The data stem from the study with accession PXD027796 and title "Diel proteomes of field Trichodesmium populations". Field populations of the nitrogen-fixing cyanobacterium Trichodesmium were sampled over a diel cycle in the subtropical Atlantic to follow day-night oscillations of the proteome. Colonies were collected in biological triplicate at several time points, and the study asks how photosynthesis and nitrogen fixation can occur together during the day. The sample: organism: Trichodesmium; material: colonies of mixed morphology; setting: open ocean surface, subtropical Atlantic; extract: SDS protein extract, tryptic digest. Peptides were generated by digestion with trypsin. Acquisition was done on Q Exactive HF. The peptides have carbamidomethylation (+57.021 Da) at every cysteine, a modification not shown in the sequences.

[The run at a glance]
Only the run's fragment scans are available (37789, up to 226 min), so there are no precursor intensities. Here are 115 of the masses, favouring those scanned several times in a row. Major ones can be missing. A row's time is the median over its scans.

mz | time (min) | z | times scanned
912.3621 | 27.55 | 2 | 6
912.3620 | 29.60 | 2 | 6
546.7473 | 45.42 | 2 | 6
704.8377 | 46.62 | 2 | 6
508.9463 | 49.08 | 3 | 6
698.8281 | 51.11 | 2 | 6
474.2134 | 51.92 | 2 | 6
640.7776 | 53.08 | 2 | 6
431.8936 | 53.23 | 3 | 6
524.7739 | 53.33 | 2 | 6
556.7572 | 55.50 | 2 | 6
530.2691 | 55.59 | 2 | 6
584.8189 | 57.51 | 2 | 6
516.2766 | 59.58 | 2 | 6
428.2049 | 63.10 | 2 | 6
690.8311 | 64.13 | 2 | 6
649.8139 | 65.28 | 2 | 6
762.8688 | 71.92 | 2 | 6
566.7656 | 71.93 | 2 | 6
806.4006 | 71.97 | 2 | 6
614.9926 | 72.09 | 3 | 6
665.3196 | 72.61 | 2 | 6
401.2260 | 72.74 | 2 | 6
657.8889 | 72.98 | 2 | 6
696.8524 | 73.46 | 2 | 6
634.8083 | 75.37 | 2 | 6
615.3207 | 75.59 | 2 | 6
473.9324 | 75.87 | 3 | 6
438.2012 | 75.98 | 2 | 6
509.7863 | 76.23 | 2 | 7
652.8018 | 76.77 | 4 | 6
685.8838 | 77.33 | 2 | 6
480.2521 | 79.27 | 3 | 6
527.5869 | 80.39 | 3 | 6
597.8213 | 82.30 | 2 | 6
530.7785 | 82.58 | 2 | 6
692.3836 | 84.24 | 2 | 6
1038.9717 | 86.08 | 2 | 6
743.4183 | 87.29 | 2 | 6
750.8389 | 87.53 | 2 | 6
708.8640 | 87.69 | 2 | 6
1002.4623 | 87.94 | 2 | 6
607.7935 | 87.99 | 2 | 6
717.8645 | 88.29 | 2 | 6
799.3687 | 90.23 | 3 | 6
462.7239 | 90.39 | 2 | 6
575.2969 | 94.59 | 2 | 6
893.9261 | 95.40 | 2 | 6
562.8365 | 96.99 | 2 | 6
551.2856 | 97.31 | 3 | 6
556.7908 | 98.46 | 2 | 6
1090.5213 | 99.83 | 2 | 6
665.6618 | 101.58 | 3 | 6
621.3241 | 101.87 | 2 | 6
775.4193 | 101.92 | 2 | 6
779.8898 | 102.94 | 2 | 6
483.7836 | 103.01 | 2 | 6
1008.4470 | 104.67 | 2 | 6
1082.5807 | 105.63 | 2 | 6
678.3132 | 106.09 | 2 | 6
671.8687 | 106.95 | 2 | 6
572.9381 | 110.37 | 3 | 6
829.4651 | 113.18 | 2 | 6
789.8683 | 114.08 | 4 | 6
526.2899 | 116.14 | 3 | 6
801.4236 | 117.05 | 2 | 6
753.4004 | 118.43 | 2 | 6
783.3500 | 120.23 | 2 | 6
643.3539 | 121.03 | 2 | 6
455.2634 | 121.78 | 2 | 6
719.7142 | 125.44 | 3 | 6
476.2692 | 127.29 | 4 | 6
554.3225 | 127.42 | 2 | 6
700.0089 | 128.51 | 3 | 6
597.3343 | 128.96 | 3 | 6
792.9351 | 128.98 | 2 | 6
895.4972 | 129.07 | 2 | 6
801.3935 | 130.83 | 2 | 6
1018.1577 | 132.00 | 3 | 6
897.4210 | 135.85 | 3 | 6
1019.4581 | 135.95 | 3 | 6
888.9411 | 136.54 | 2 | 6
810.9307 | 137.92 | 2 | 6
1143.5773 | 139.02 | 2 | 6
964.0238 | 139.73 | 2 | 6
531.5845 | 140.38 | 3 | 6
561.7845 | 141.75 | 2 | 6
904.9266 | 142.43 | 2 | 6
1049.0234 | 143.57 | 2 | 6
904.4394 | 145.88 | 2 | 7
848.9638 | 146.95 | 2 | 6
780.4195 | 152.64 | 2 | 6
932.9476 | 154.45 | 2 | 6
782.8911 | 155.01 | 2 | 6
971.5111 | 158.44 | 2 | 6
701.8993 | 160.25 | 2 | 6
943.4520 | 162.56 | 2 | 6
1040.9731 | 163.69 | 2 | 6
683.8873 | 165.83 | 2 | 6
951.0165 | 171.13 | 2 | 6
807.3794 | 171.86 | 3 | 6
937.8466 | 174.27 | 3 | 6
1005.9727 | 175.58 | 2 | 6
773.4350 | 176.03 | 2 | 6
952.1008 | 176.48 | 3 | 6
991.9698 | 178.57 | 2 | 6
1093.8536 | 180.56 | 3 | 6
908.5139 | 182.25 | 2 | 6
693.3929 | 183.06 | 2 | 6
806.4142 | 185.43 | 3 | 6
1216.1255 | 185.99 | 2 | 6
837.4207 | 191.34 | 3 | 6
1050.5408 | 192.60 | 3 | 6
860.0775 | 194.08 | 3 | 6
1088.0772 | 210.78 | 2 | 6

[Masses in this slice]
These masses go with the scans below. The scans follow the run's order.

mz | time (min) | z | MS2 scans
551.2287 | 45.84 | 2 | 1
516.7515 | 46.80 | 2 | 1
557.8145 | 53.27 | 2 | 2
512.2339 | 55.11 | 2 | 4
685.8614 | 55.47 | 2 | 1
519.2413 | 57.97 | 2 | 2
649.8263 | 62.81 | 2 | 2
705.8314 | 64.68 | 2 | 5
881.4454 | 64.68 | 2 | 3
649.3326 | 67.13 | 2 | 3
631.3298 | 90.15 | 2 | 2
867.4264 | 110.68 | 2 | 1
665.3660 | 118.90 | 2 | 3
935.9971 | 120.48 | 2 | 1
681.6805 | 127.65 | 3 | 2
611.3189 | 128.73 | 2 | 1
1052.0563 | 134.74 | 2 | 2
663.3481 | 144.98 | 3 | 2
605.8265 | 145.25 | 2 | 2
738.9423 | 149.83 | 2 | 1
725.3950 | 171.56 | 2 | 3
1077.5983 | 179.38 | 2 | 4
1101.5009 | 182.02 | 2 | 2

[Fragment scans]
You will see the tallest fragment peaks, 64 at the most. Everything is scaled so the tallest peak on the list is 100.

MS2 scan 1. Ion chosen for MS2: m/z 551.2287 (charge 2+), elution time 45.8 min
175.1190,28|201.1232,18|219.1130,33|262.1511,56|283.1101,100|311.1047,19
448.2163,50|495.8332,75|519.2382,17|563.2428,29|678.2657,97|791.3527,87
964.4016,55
Fragment matches: y_1 +R at 175.1190, y_2 +S at 262.1511, y_4 +GE at 448.2163, y_5 +D at 563.2428, y_6 +D at 678.2657, y_7 +L at 791.3527, b_2 +M[Oxidation]Y at 311.1047, a_2 at 283.1101
Top hit: M[Oxidation]YLDDGESR (confident, 99%)

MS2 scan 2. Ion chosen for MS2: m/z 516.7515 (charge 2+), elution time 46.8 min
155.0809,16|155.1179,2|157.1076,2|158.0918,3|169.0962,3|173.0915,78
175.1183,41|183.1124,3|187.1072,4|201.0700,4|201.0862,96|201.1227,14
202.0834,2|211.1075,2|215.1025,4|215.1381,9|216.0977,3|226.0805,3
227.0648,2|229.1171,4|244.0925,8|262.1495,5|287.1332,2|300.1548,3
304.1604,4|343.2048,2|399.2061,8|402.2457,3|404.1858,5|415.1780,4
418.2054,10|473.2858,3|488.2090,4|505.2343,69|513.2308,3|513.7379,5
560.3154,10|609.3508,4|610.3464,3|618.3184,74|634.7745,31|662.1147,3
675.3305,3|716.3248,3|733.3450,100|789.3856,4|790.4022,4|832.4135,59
Fragment matches: y_1 +R at 175.1183, y_2 +E at 304.1604, y_3 +N at 418.2054, y_4 +S at 505.2343, y_5 +I at 618.3184, y_6 +D at 733.3450, y_7 +V at 832.4135, b_2 +AE at 201.0862, b_3 +V at 300.1548, b_4 +D at 415.1780, y_1-18 at 157.1076, y_1-17 at 158.0918, y_2-17 at 287.1332, y_4-17 at 488.2090, y_6-17 at 716.3248, a_2 at 173.0915, IS-18 internal at 183.1124, VD-28 internal at 187.1072, IS internal at 201.1227, SN internal at 202.0834, EV-18 internal at 211.1075, VD internal at 215.1025, NE-28 internal at 216.0977, NE-18 internal at 226.0805, EV internal at 229.1171, NE internal at 244.0925
Top hit: AEVDISNER (confident, 99%)

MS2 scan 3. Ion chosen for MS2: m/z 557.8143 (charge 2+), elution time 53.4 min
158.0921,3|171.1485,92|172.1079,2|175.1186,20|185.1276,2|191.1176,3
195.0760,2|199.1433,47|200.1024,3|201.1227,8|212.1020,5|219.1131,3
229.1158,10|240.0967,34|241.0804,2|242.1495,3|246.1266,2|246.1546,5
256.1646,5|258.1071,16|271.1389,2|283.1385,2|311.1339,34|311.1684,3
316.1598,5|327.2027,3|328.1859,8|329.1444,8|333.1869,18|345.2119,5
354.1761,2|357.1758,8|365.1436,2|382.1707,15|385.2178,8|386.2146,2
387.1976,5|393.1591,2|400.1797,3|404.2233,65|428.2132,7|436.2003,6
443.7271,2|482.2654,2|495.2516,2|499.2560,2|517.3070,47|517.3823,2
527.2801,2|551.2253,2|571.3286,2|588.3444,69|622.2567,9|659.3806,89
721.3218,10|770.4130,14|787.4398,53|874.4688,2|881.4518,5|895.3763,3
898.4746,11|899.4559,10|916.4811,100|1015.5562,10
Fragment matches: y_1 +R at 175.1186, y_2 +A at 246.1546, y_3 +S at 333.1869, y_4 +A at 404.2233, y_5 +I at 517.3070, y_6 +A at 588.3444, y_7 +A at 659.3806, y_8 +Q at 787.4398, y_9 +E at 916.4811, y_10 +V at 1015.5562, b_2 +VV at 199.1433, b_3 +E at 328.1859, b_5 +QA at 527.2801, y_1-17 at 158.0921, y_3-17 at 316.1598, y_4-18 at 386.2146, y_4-17 at 387.1976, y_8-17 at 770.4130, y_8-18^2 at 385.2178, y_9-18 at 898.4746, y_9-17 at 899.4559, a_2 at 171.1485, QA-28 internal at 172.1079, AI internal at 185.1276, QA internal at 200.1024, VE-28 internal at 201.1227, VE internal at 229.1158, EQ-18 internal at 240.0967, AAI internal at 256.1646, EQ internal at 258.1071, QAA internal at 271.1389, EQA-18 internal at 311.1339, AAIA internal at 327.2027, EQA internal at 329.1444, VEQ internal at 357.1758, EQAA internal at 400.1797, VEQA internal at 428.2132
Top hit: VVEQAAIASAR (confident, 99%)

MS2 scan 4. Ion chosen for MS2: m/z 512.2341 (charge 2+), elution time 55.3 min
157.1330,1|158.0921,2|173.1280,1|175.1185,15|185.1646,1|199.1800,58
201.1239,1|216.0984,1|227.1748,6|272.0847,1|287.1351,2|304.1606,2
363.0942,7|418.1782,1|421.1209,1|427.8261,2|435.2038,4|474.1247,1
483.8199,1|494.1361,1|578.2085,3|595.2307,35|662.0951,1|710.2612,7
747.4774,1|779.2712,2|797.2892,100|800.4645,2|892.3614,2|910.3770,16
Fragment matches: y_1 +R at 175.1185, y_2 +E at 304.1606, y_3 +M at 435.2038, y_4 +C at 595.2307, y_5 +D at 710.2612, y_6 +S at 797.2892, y_7 +I at 910.3770, b_2 +II at 227.1748, y_1-17 at 158.0921, y_2-17 at 287.1351, y_3-17 at 418.1782, y_4-17 at 578.2085, y_7-18 at 892.3614, a_2 at 199.1800, IS-28 internal at 173.1280, IS internal at 201.1239, SDC internal at 363.0942, CME internal at 421.1209, SDCM internal at 494.1361
Top hit: IISDCMER (confident, 99%)

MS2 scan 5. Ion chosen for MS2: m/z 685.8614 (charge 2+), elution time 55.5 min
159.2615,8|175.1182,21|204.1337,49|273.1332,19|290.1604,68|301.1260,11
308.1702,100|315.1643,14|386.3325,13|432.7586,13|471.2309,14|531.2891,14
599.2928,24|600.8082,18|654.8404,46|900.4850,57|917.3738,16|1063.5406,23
Fragment matches: y_2 +GK at 204.1337, y_5 +QAQ at 531.2891, y_8 +QIQ at 900.4850, y_9 +Y at 1063.5406, y_10^2 +H at 600.8082, b_3 +GLH at 308.1702, b_4 +Y at 471.2309, b_5 +Q at 599.2928, y_3-17 at 315.1643, b_3-18 at 290.1604, HY-28 internal at 273.1332, HY internal at 301.1260
Top hit: GLHYQIQQAQGK (confident, 99%)

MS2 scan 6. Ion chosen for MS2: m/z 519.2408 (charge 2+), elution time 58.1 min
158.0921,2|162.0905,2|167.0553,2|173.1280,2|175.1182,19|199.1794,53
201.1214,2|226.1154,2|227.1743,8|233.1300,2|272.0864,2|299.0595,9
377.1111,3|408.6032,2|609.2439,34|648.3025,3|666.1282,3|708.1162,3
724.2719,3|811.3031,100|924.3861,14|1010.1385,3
Relative to scan 4, this peptide measures about 14.01 Da heavier. Shared peaks include that scan's b_2 and y_1. Moved by the same mass: scan 4's y_4 to 609.2439, y_5 to 724.2719, y_6 to 811.3031, y_7 to 924.3861.
Fragment matches: y_1 +R at 175.1182, y_4 +CME[Methyl] at 609.2439, y_5 +D at 724.2719, y_6 +S at 811.3031, y_7 +I at 924.3861, b_2 +II at 227.1743, y_1-17 at 158.0921, a_2 at 199.1794, IS-28 internal at 173.1280, IS internal at 201.1214
Top hit: IISDCME[Methyl]R (fairly confident, 90%)

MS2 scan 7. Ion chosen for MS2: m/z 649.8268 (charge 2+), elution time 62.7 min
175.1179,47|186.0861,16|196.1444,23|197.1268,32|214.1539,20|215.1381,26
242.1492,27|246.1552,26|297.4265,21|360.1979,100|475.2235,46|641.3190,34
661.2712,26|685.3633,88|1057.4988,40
Fragment matches: y_1 +R at 175.1179, y_2 +A at 246.1552, y_3 +N at 360.1979, y_4 +N[Deamidated] at 475.2235, y_6 +PL at 685.3633, y_10 at 1057.4988, b_2 +QL at 242.1492, a_2 at 214.1539, NA internal at 186.0861
Top hit: QLGSNNPLN[Deamidated]NAR (fairly confident, 90%) or QLGSNNPLNN[Deamidated]AR (doubtful, 10%)
Too few site-determining ions to place the modification firmly.

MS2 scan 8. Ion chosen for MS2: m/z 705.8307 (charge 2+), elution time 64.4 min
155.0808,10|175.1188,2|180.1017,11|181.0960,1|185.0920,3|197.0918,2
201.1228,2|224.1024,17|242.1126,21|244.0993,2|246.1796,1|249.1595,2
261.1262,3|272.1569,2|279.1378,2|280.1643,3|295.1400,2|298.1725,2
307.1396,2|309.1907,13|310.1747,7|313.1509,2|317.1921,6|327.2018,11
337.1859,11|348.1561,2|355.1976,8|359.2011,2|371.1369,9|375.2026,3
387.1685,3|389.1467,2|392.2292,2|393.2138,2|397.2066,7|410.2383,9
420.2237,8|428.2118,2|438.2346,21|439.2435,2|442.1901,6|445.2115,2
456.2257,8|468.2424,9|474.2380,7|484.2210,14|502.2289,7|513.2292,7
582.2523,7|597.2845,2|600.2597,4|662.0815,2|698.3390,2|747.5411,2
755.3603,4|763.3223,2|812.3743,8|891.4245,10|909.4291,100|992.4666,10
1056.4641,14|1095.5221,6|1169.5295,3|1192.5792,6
Fragment matches: y_2 +YK at 310.1747, y_3 +S at 397.2066, y_4 +A at 468.2424, y_5 +E at 597.2845, y_6 +T at 698.3390, y_7 +G at 755.3603, y_8 +G at 812.3743, y_9 +P at 909.4291, y_10 +M[Oxidation] at 1056.4641, b_2 +GP at 155.0808, b_3 +S at 242.1126, b_4 +L at 355.1976, b_5 +M[Oxidation] at 502.2289, y_9-18 at 891.4245, y_10-64 at 992.4666, y_12-64 at 1192.5792, b_3-18 at 224.1024, b_4-18 at 337.1859, b_5-64 at 438.2346, b_5-18 at 484.2210, a_4 at 327.2018, a_5 at 474.2380, PS internal at 185.0920, SL internal at 201.1228, LM[Oxidation] internal at 261.1262, PSL-18 internal at 280.1643, PSL internal at 298.1725, PGGT internal at 313.1509, SLM[Oxidation] internal at 348.1561, PGGTE internal at 442.1901, PSLM[Oxidation] internal at 445.2115, PGGTEA internal at 513.2292
Top hit: GPSLM[Oxidation]PGGTEASYK (confident, 99%)

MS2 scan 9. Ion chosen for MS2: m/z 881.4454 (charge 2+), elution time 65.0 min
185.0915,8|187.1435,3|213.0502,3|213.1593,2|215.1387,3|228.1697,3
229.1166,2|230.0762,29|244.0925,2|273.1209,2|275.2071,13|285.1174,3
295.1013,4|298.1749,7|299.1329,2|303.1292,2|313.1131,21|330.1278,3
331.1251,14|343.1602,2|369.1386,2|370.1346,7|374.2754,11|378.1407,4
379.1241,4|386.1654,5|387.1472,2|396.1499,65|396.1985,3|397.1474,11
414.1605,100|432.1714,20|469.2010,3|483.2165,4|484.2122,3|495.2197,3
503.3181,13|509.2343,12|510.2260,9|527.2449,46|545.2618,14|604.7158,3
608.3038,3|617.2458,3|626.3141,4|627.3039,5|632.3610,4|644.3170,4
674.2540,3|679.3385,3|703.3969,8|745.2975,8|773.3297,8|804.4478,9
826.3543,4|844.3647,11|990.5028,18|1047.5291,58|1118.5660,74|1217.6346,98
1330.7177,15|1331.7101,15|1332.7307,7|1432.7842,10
Fragment matches: -
Top hit: unidentified

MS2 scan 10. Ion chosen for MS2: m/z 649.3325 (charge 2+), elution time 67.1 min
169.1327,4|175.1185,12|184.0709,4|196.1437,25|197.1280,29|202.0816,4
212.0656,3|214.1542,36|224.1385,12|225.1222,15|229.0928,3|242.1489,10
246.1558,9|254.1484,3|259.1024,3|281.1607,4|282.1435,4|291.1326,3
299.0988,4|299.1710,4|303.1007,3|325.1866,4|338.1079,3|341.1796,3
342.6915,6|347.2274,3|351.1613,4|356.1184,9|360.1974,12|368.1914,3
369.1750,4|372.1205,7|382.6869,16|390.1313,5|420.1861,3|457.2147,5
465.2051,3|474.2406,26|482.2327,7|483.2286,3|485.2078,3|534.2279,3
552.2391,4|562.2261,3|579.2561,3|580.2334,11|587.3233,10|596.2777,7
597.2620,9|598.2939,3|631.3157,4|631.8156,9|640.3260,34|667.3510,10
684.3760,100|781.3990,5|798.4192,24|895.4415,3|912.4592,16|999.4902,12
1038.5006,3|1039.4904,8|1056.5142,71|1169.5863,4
Relative to scan 7, the neutral mass is about 0.99 Da lighter. The peaks in common include scan 7's b_2, y_1, y_2 and y_3. Moved by the same mass: that scan's y_4 to 474.2406, y_6 to 684.3760, y_10 to 1056.5142.
Fragment matches: y_1 +R at 175.1185, y_2 +A at 246.1558, y_3 +N at 360.1974, y_4 +N at 474.2406, y_5 +L at 587.3233, y_6 +P at 684.3760, y_6^2 at 342.6915, y_7 +N at 798.4192, y_8 +N at 912.4592, y_9 +S at 999.4902, y_10 +G at 1056.5142, b_2 +QL at 242.1489, b_3 +G at 299.1710, y_4-17 at 457.2147, y_6-17 at 667.3510, y_7-17 at 781.3990, y_8-17 at 895.4415, y_10-18 at 1038.5006, y_10-17 at 1039.4904, b_2-18 at 224.1385, b_2-17 at 225.1222, b_3-18 at 281.1607, b_3-17 at 282.1435, b_4-18 at 368.1914, b_4-17 at 369.1750, b_5-18 at 482.2327, b_6-18 at 596.2777, b_6-17 at 597.2620, a_2 at 214.1542, p-18^2 at 640.3260, SN-18 internal at 184.0709, SN internal at 202.0816, NN internal at 229.0928, GSN internal at 259.1024, NPL internal at 325.1866
Top hit: QLGSNNPLNNAR (confident, 99%)

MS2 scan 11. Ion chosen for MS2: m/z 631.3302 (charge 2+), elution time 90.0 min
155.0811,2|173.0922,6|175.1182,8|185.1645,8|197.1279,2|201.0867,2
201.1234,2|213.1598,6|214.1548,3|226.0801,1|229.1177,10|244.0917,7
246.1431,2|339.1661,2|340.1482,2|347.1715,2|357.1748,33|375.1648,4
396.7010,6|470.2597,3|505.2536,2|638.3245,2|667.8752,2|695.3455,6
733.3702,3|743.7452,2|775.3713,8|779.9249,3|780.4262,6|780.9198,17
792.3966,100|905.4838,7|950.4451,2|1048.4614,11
Fragment matches: -
Top hit: no confident match

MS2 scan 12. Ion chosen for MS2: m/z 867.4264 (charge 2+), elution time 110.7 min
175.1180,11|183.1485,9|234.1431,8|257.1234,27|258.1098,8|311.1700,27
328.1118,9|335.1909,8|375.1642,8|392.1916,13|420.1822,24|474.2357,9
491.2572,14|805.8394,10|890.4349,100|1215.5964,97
Fragment matches: y_1 +R at 175.1180, y_7 at 890.4349, y_10 +PLD at 1215.5964, b_4 at 257.1234, b_5 +Y at 420.1822, a_5 at 392.1916, QE internal at 258.1098
Top hit: AGGAYVPLDPTYPQER (fairly confident, 90%)

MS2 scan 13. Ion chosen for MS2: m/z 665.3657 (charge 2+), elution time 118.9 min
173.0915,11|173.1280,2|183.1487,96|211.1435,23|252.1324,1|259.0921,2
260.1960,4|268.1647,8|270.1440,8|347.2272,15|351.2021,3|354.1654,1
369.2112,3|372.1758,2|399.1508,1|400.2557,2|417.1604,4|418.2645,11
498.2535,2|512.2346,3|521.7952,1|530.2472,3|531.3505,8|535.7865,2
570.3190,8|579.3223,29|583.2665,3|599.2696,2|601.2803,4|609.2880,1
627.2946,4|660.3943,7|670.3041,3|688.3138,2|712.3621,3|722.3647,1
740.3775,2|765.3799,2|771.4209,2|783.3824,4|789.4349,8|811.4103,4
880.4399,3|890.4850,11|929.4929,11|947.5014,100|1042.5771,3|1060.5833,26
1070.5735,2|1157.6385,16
Fragment matches: y_2 +LK at 260.1960, y_3 +S at 347.2272, y_4 +A at 418.2645, y_5 +L at 531.3505, y_6 +E at 660.3943, y_7 +E at 789.4349, y_8 +T at 890.4850, y_9 +G at 947.5014, y_10 +I at 1060.5833, y_11 +P at 1157.6385, y_11^2 at 579.3223, b_2 +TA at 173.0915, b_3 +P at 270.1440, y_4-18 at 400.2557, y_7-18 at 771.4209, y_9-18 at 929.4929, y_10-18 at 1042.5771, y_10-18^2 at 521.7952, y_11-18^2 at 570.3190, b_3-18 at 252.1324, PI-28 internal at 183.1487, PI internal at 211.1435, EE internal at 259.0921, PIG internal at 268.1647, EEL-18 internal at 354.1654, PIGT internal at 369.2112, EEL internal at 372.1758, GTEE internal at 417.1604, PIGTE internal at 498.2535, PIGTEE internal at 627.2946
Top hit: TAPIGTEELASLK (confident, 99%)

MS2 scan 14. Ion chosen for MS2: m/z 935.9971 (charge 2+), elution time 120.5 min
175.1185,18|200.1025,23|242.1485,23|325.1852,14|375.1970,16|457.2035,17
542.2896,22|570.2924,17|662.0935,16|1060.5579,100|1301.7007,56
Fragment matches: y_3 +NNK at 375.1970, y_10 at 1060.5579, y_12 +LQ at 1301.7007, b_2 +AQ at 200.1025, b_5 +EAG at 457.2035, b_6 +I at 570.2924, a_6 at 542.2896, LQ internal at 242.1485
Top hit: AQEAGILQPISSSTLNNK (fairly confident, 90%)

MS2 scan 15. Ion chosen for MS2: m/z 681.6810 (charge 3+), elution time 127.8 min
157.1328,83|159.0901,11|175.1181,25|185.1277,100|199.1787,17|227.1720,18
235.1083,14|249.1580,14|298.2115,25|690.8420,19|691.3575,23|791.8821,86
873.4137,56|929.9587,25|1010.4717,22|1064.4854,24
Fragment matches: -
Top hit: no peptide assigned

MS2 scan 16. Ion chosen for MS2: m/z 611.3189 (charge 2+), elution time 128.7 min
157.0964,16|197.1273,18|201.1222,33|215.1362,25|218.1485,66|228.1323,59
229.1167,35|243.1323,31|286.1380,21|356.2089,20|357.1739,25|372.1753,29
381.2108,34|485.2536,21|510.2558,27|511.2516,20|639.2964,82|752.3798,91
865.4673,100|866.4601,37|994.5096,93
Fragment matches: y_2 +AK at 218.1485, y_3 +Y at 381.2108, y_4 +E at 510.2558, y_5 +E at 639.2964, y_6 +I at 752.3798, y_7 +I at 865.4673, y_8 +E at 994.5096, b_3 +AGV at 228.1323, b_4 +E at 357.1739, y_2-17 at 201.1222, GV internal at 157.0964, EI-28 internal at 215.1362, VE internal at 229.1167, EI internal at 243.1323, GVE internal at 286.1380, IEE internal at 372.1753
Top hit: AGVEIIEEYAK (confident, 99%)

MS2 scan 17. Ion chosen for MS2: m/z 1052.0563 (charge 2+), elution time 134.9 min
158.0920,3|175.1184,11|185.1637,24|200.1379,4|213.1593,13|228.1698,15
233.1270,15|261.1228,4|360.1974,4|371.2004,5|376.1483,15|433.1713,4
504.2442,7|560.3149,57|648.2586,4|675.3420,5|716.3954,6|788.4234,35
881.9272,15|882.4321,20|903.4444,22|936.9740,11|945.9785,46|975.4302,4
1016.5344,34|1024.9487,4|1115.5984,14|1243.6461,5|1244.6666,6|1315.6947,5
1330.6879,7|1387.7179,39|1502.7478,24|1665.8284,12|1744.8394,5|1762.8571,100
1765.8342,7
Fragment matches: y_1 +R at 175.1184, y_3 +NA at 360.1974, y_5 +SI at 560.3149, y_6 +D at 675.3420, y_7 +L at 788.4234, y_8 +D at 903.4444, y_9 +L at 1016.5344, y_10 +V at 1115.5984, y_11 +Q at 1243.6461, y_12 +S at 1330.6879, y_13 +G at 1387.7179, y_14 +D at 1502.7478, y_15 +Y at 1665.8284, y_16 +P at 1762.8571, y_16^2 at 881.9272, y_17^2 +K at 945.9785, b_2 +IV at 213.1593, b_6 at 716.3954, b_12 at 1315.6947, y_1-17 at 158.0920, y_16-18 at 1744.8394, y_17-18^2 at 936.9740, a_2 at 185.1637, VK internal at 228.1698, PY-28 internal at 233.1270, PY internal at 261.1228, PYD internal at 376.1483, PYDG internal at 433.1713, KPYD internal at 504.2442, PYDGSQ internal at 648.2586, y_16^2 isotope at 882.4321
Top hit: IVKPYDGSQVLDLDSINAR (confident, 99%)

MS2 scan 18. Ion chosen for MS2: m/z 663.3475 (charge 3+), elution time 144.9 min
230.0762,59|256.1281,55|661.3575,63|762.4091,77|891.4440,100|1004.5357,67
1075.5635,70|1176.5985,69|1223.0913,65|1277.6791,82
Fragment matches: y_6 at 661.3575, y_7 +T at 762.4091, y_8 +E at 891.4440, y_9 +I at 1004.5357, y_10 +A at 1075.5635, y_11 +T at 1176.5985, y_12 +T at 1277.6791, b_2 +DN at 230.0762, PGT internal at 256.1281
Top hit: DNPGTLLTTAIETSSSKPR (fairly confident, 90%)

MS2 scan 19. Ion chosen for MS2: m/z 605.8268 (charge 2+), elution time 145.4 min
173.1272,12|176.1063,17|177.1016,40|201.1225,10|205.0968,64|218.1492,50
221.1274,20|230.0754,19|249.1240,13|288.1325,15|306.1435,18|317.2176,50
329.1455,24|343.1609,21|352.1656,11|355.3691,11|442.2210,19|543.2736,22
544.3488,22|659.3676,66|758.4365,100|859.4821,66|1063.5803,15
Fragment matches: y_2 +AK at 218.1492, y_3 +V at 317.2176, y_5 +NI at 544.3488, y_6 +D at 659.3676, y_7 +V at 758.4365, y_8 +T at 859.4821, y_10 +GF at 1063.5803, b_2 +FG at 205.0968, b_3 +F at 352.1656, y_2-17 at 201.1225, a_2 at 177.1016, FT-28 internal at 221.1274, DN internal at 230.0754, FT internal at 249.1240, GFT-18 internal at 288.1325, GFT internal at 306.1435, VDN internal at 329.1455, DNI internal at 343.1609
Top hit: FGFTVDNIVAK (tentative, 55%) or FGFTVENVVAK (tentative, 45%)
More than one sequence is compatible with the scan.

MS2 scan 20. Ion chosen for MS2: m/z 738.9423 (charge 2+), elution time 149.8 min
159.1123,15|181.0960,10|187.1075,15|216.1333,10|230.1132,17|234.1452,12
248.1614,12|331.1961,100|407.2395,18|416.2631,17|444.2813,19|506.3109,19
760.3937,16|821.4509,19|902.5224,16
Fragment matches: y_2 +SK at 234.1452, y_3 +P at 331.1961, y_4 +I at 444.2813, b_4 at 407.2395, b_5 +V at 506.3109, b_8 +IDS at 821.4509, y_2-18 at 216.1333, SV-28 internal at 159.1123, SV internal at 187.1075
Top hit: GVIHVIDSVIIPSK (fairly confident, 90%)

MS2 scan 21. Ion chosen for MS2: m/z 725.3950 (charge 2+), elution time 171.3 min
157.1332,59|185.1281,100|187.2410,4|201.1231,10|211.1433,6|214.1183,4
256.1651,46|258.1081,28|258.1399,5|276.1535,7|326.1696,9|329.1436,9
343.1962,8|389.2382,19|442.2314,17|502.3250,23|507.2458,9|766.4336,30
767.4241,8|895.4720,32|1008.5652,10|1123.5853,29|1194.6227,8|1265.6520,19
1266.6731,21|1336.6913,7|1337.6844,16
Fragment matches: -
Top hit: unidentified

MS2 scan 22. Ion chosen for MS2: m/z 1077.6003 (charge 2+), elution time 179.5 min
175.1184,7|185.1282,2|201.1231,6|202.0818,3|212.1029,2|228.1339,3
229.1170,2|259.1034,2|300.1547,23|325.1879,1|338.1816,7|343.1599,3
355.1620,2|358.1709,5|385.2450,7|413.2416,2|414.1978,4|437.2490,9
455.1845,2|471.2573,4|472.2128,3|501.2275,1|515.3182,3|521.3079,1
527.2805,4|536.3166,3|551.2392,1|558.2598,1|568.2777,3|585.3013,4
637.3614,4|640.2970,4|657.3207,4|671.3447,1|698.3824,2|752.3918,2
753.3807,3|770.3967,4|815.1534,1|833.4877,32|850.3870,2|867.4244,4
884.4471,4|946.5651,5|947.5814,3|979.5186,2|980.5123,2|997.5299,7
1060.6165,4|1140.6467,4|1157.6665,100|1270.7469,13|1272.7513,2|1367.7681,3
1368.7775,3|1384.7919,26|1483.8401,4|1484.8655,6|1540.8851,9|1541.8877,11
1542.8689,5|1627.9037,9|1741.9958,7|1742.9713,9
Fragment matches: -
Top hit: unidentified

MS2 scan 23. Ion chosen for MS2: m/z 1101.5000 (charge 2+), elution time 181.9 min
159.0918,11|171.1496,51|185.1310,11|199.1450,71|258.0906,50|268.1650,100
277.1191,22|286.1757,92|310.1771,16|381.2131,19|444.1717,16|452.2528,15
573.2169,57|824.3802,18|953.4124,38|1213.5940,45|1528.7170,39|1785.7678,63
Fragment matches: y_2 +YK at 310.1771, y_3 +A at 381.2131, y_4 +A at 452.2528, y_7 +EQD at 824.3802, y_8 +E at 953.4124, y_10 +LF at 1213.5940, y_12 +WE at 1528.7170, y_14 +PC at 1785.7678, b_2 +VV at 199.1450, b_3 +S at 286.1757, b_3-18 at 268.1650, a_2 at 171.1496, PC internal at 258.0906, FE internal at 277.1191, PCW internal at 444.1717, PCWE internal at 573.2169, immonium W at 159.0918
Top hit: VVSMPCWELFEEQDAAYK (confident, 99%)

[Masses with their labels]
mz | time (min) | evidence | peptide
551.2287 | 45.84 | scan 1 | M[Oxidation]YLDDGESR
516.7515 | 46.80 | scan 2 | AEVDISNER
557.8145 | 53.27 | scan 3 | VVEQAAIASAR
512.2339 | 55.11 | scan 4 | IISDCMER
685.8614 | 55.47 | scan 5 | GLHYQIQQAQGK
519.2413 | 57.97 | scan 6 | IISDCME[Methyl]R
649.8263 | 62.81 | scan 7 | QLGSNNPLN[Deamidated]NAR (site uncertain)
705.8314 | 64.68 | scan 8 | GPSLM[Oxidation]PGGTEASYK
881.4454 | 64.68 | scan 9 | no label
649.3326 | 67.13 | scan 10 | QLGSNNPLNNAR
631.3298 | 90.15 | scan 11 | no label
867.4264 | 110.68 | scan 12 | AGGAYVPLDPTYPQER
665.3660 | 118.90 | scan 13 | TAPIGTEELASLK
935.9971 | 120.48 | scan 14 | AQEAGILQPISSSTLNNK
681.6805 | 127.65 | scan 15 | no label
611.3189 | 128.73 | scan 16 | AGVEIIEEYAK
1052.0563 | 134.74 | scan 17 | IVKPYDGSQVLDLDSINAR
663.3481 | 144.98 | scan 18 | DNPGTLLTTAIETSSSKPR
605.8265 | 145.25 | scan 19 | FGFTVDNIVAK (uncertain)
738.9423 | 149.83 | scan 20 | GVIHVIDSVIIPSK
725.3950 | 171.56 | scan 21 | no label
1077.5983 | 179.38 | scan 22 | no label
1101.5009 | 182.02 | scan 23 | VVSMPCWELFEEQDAAYK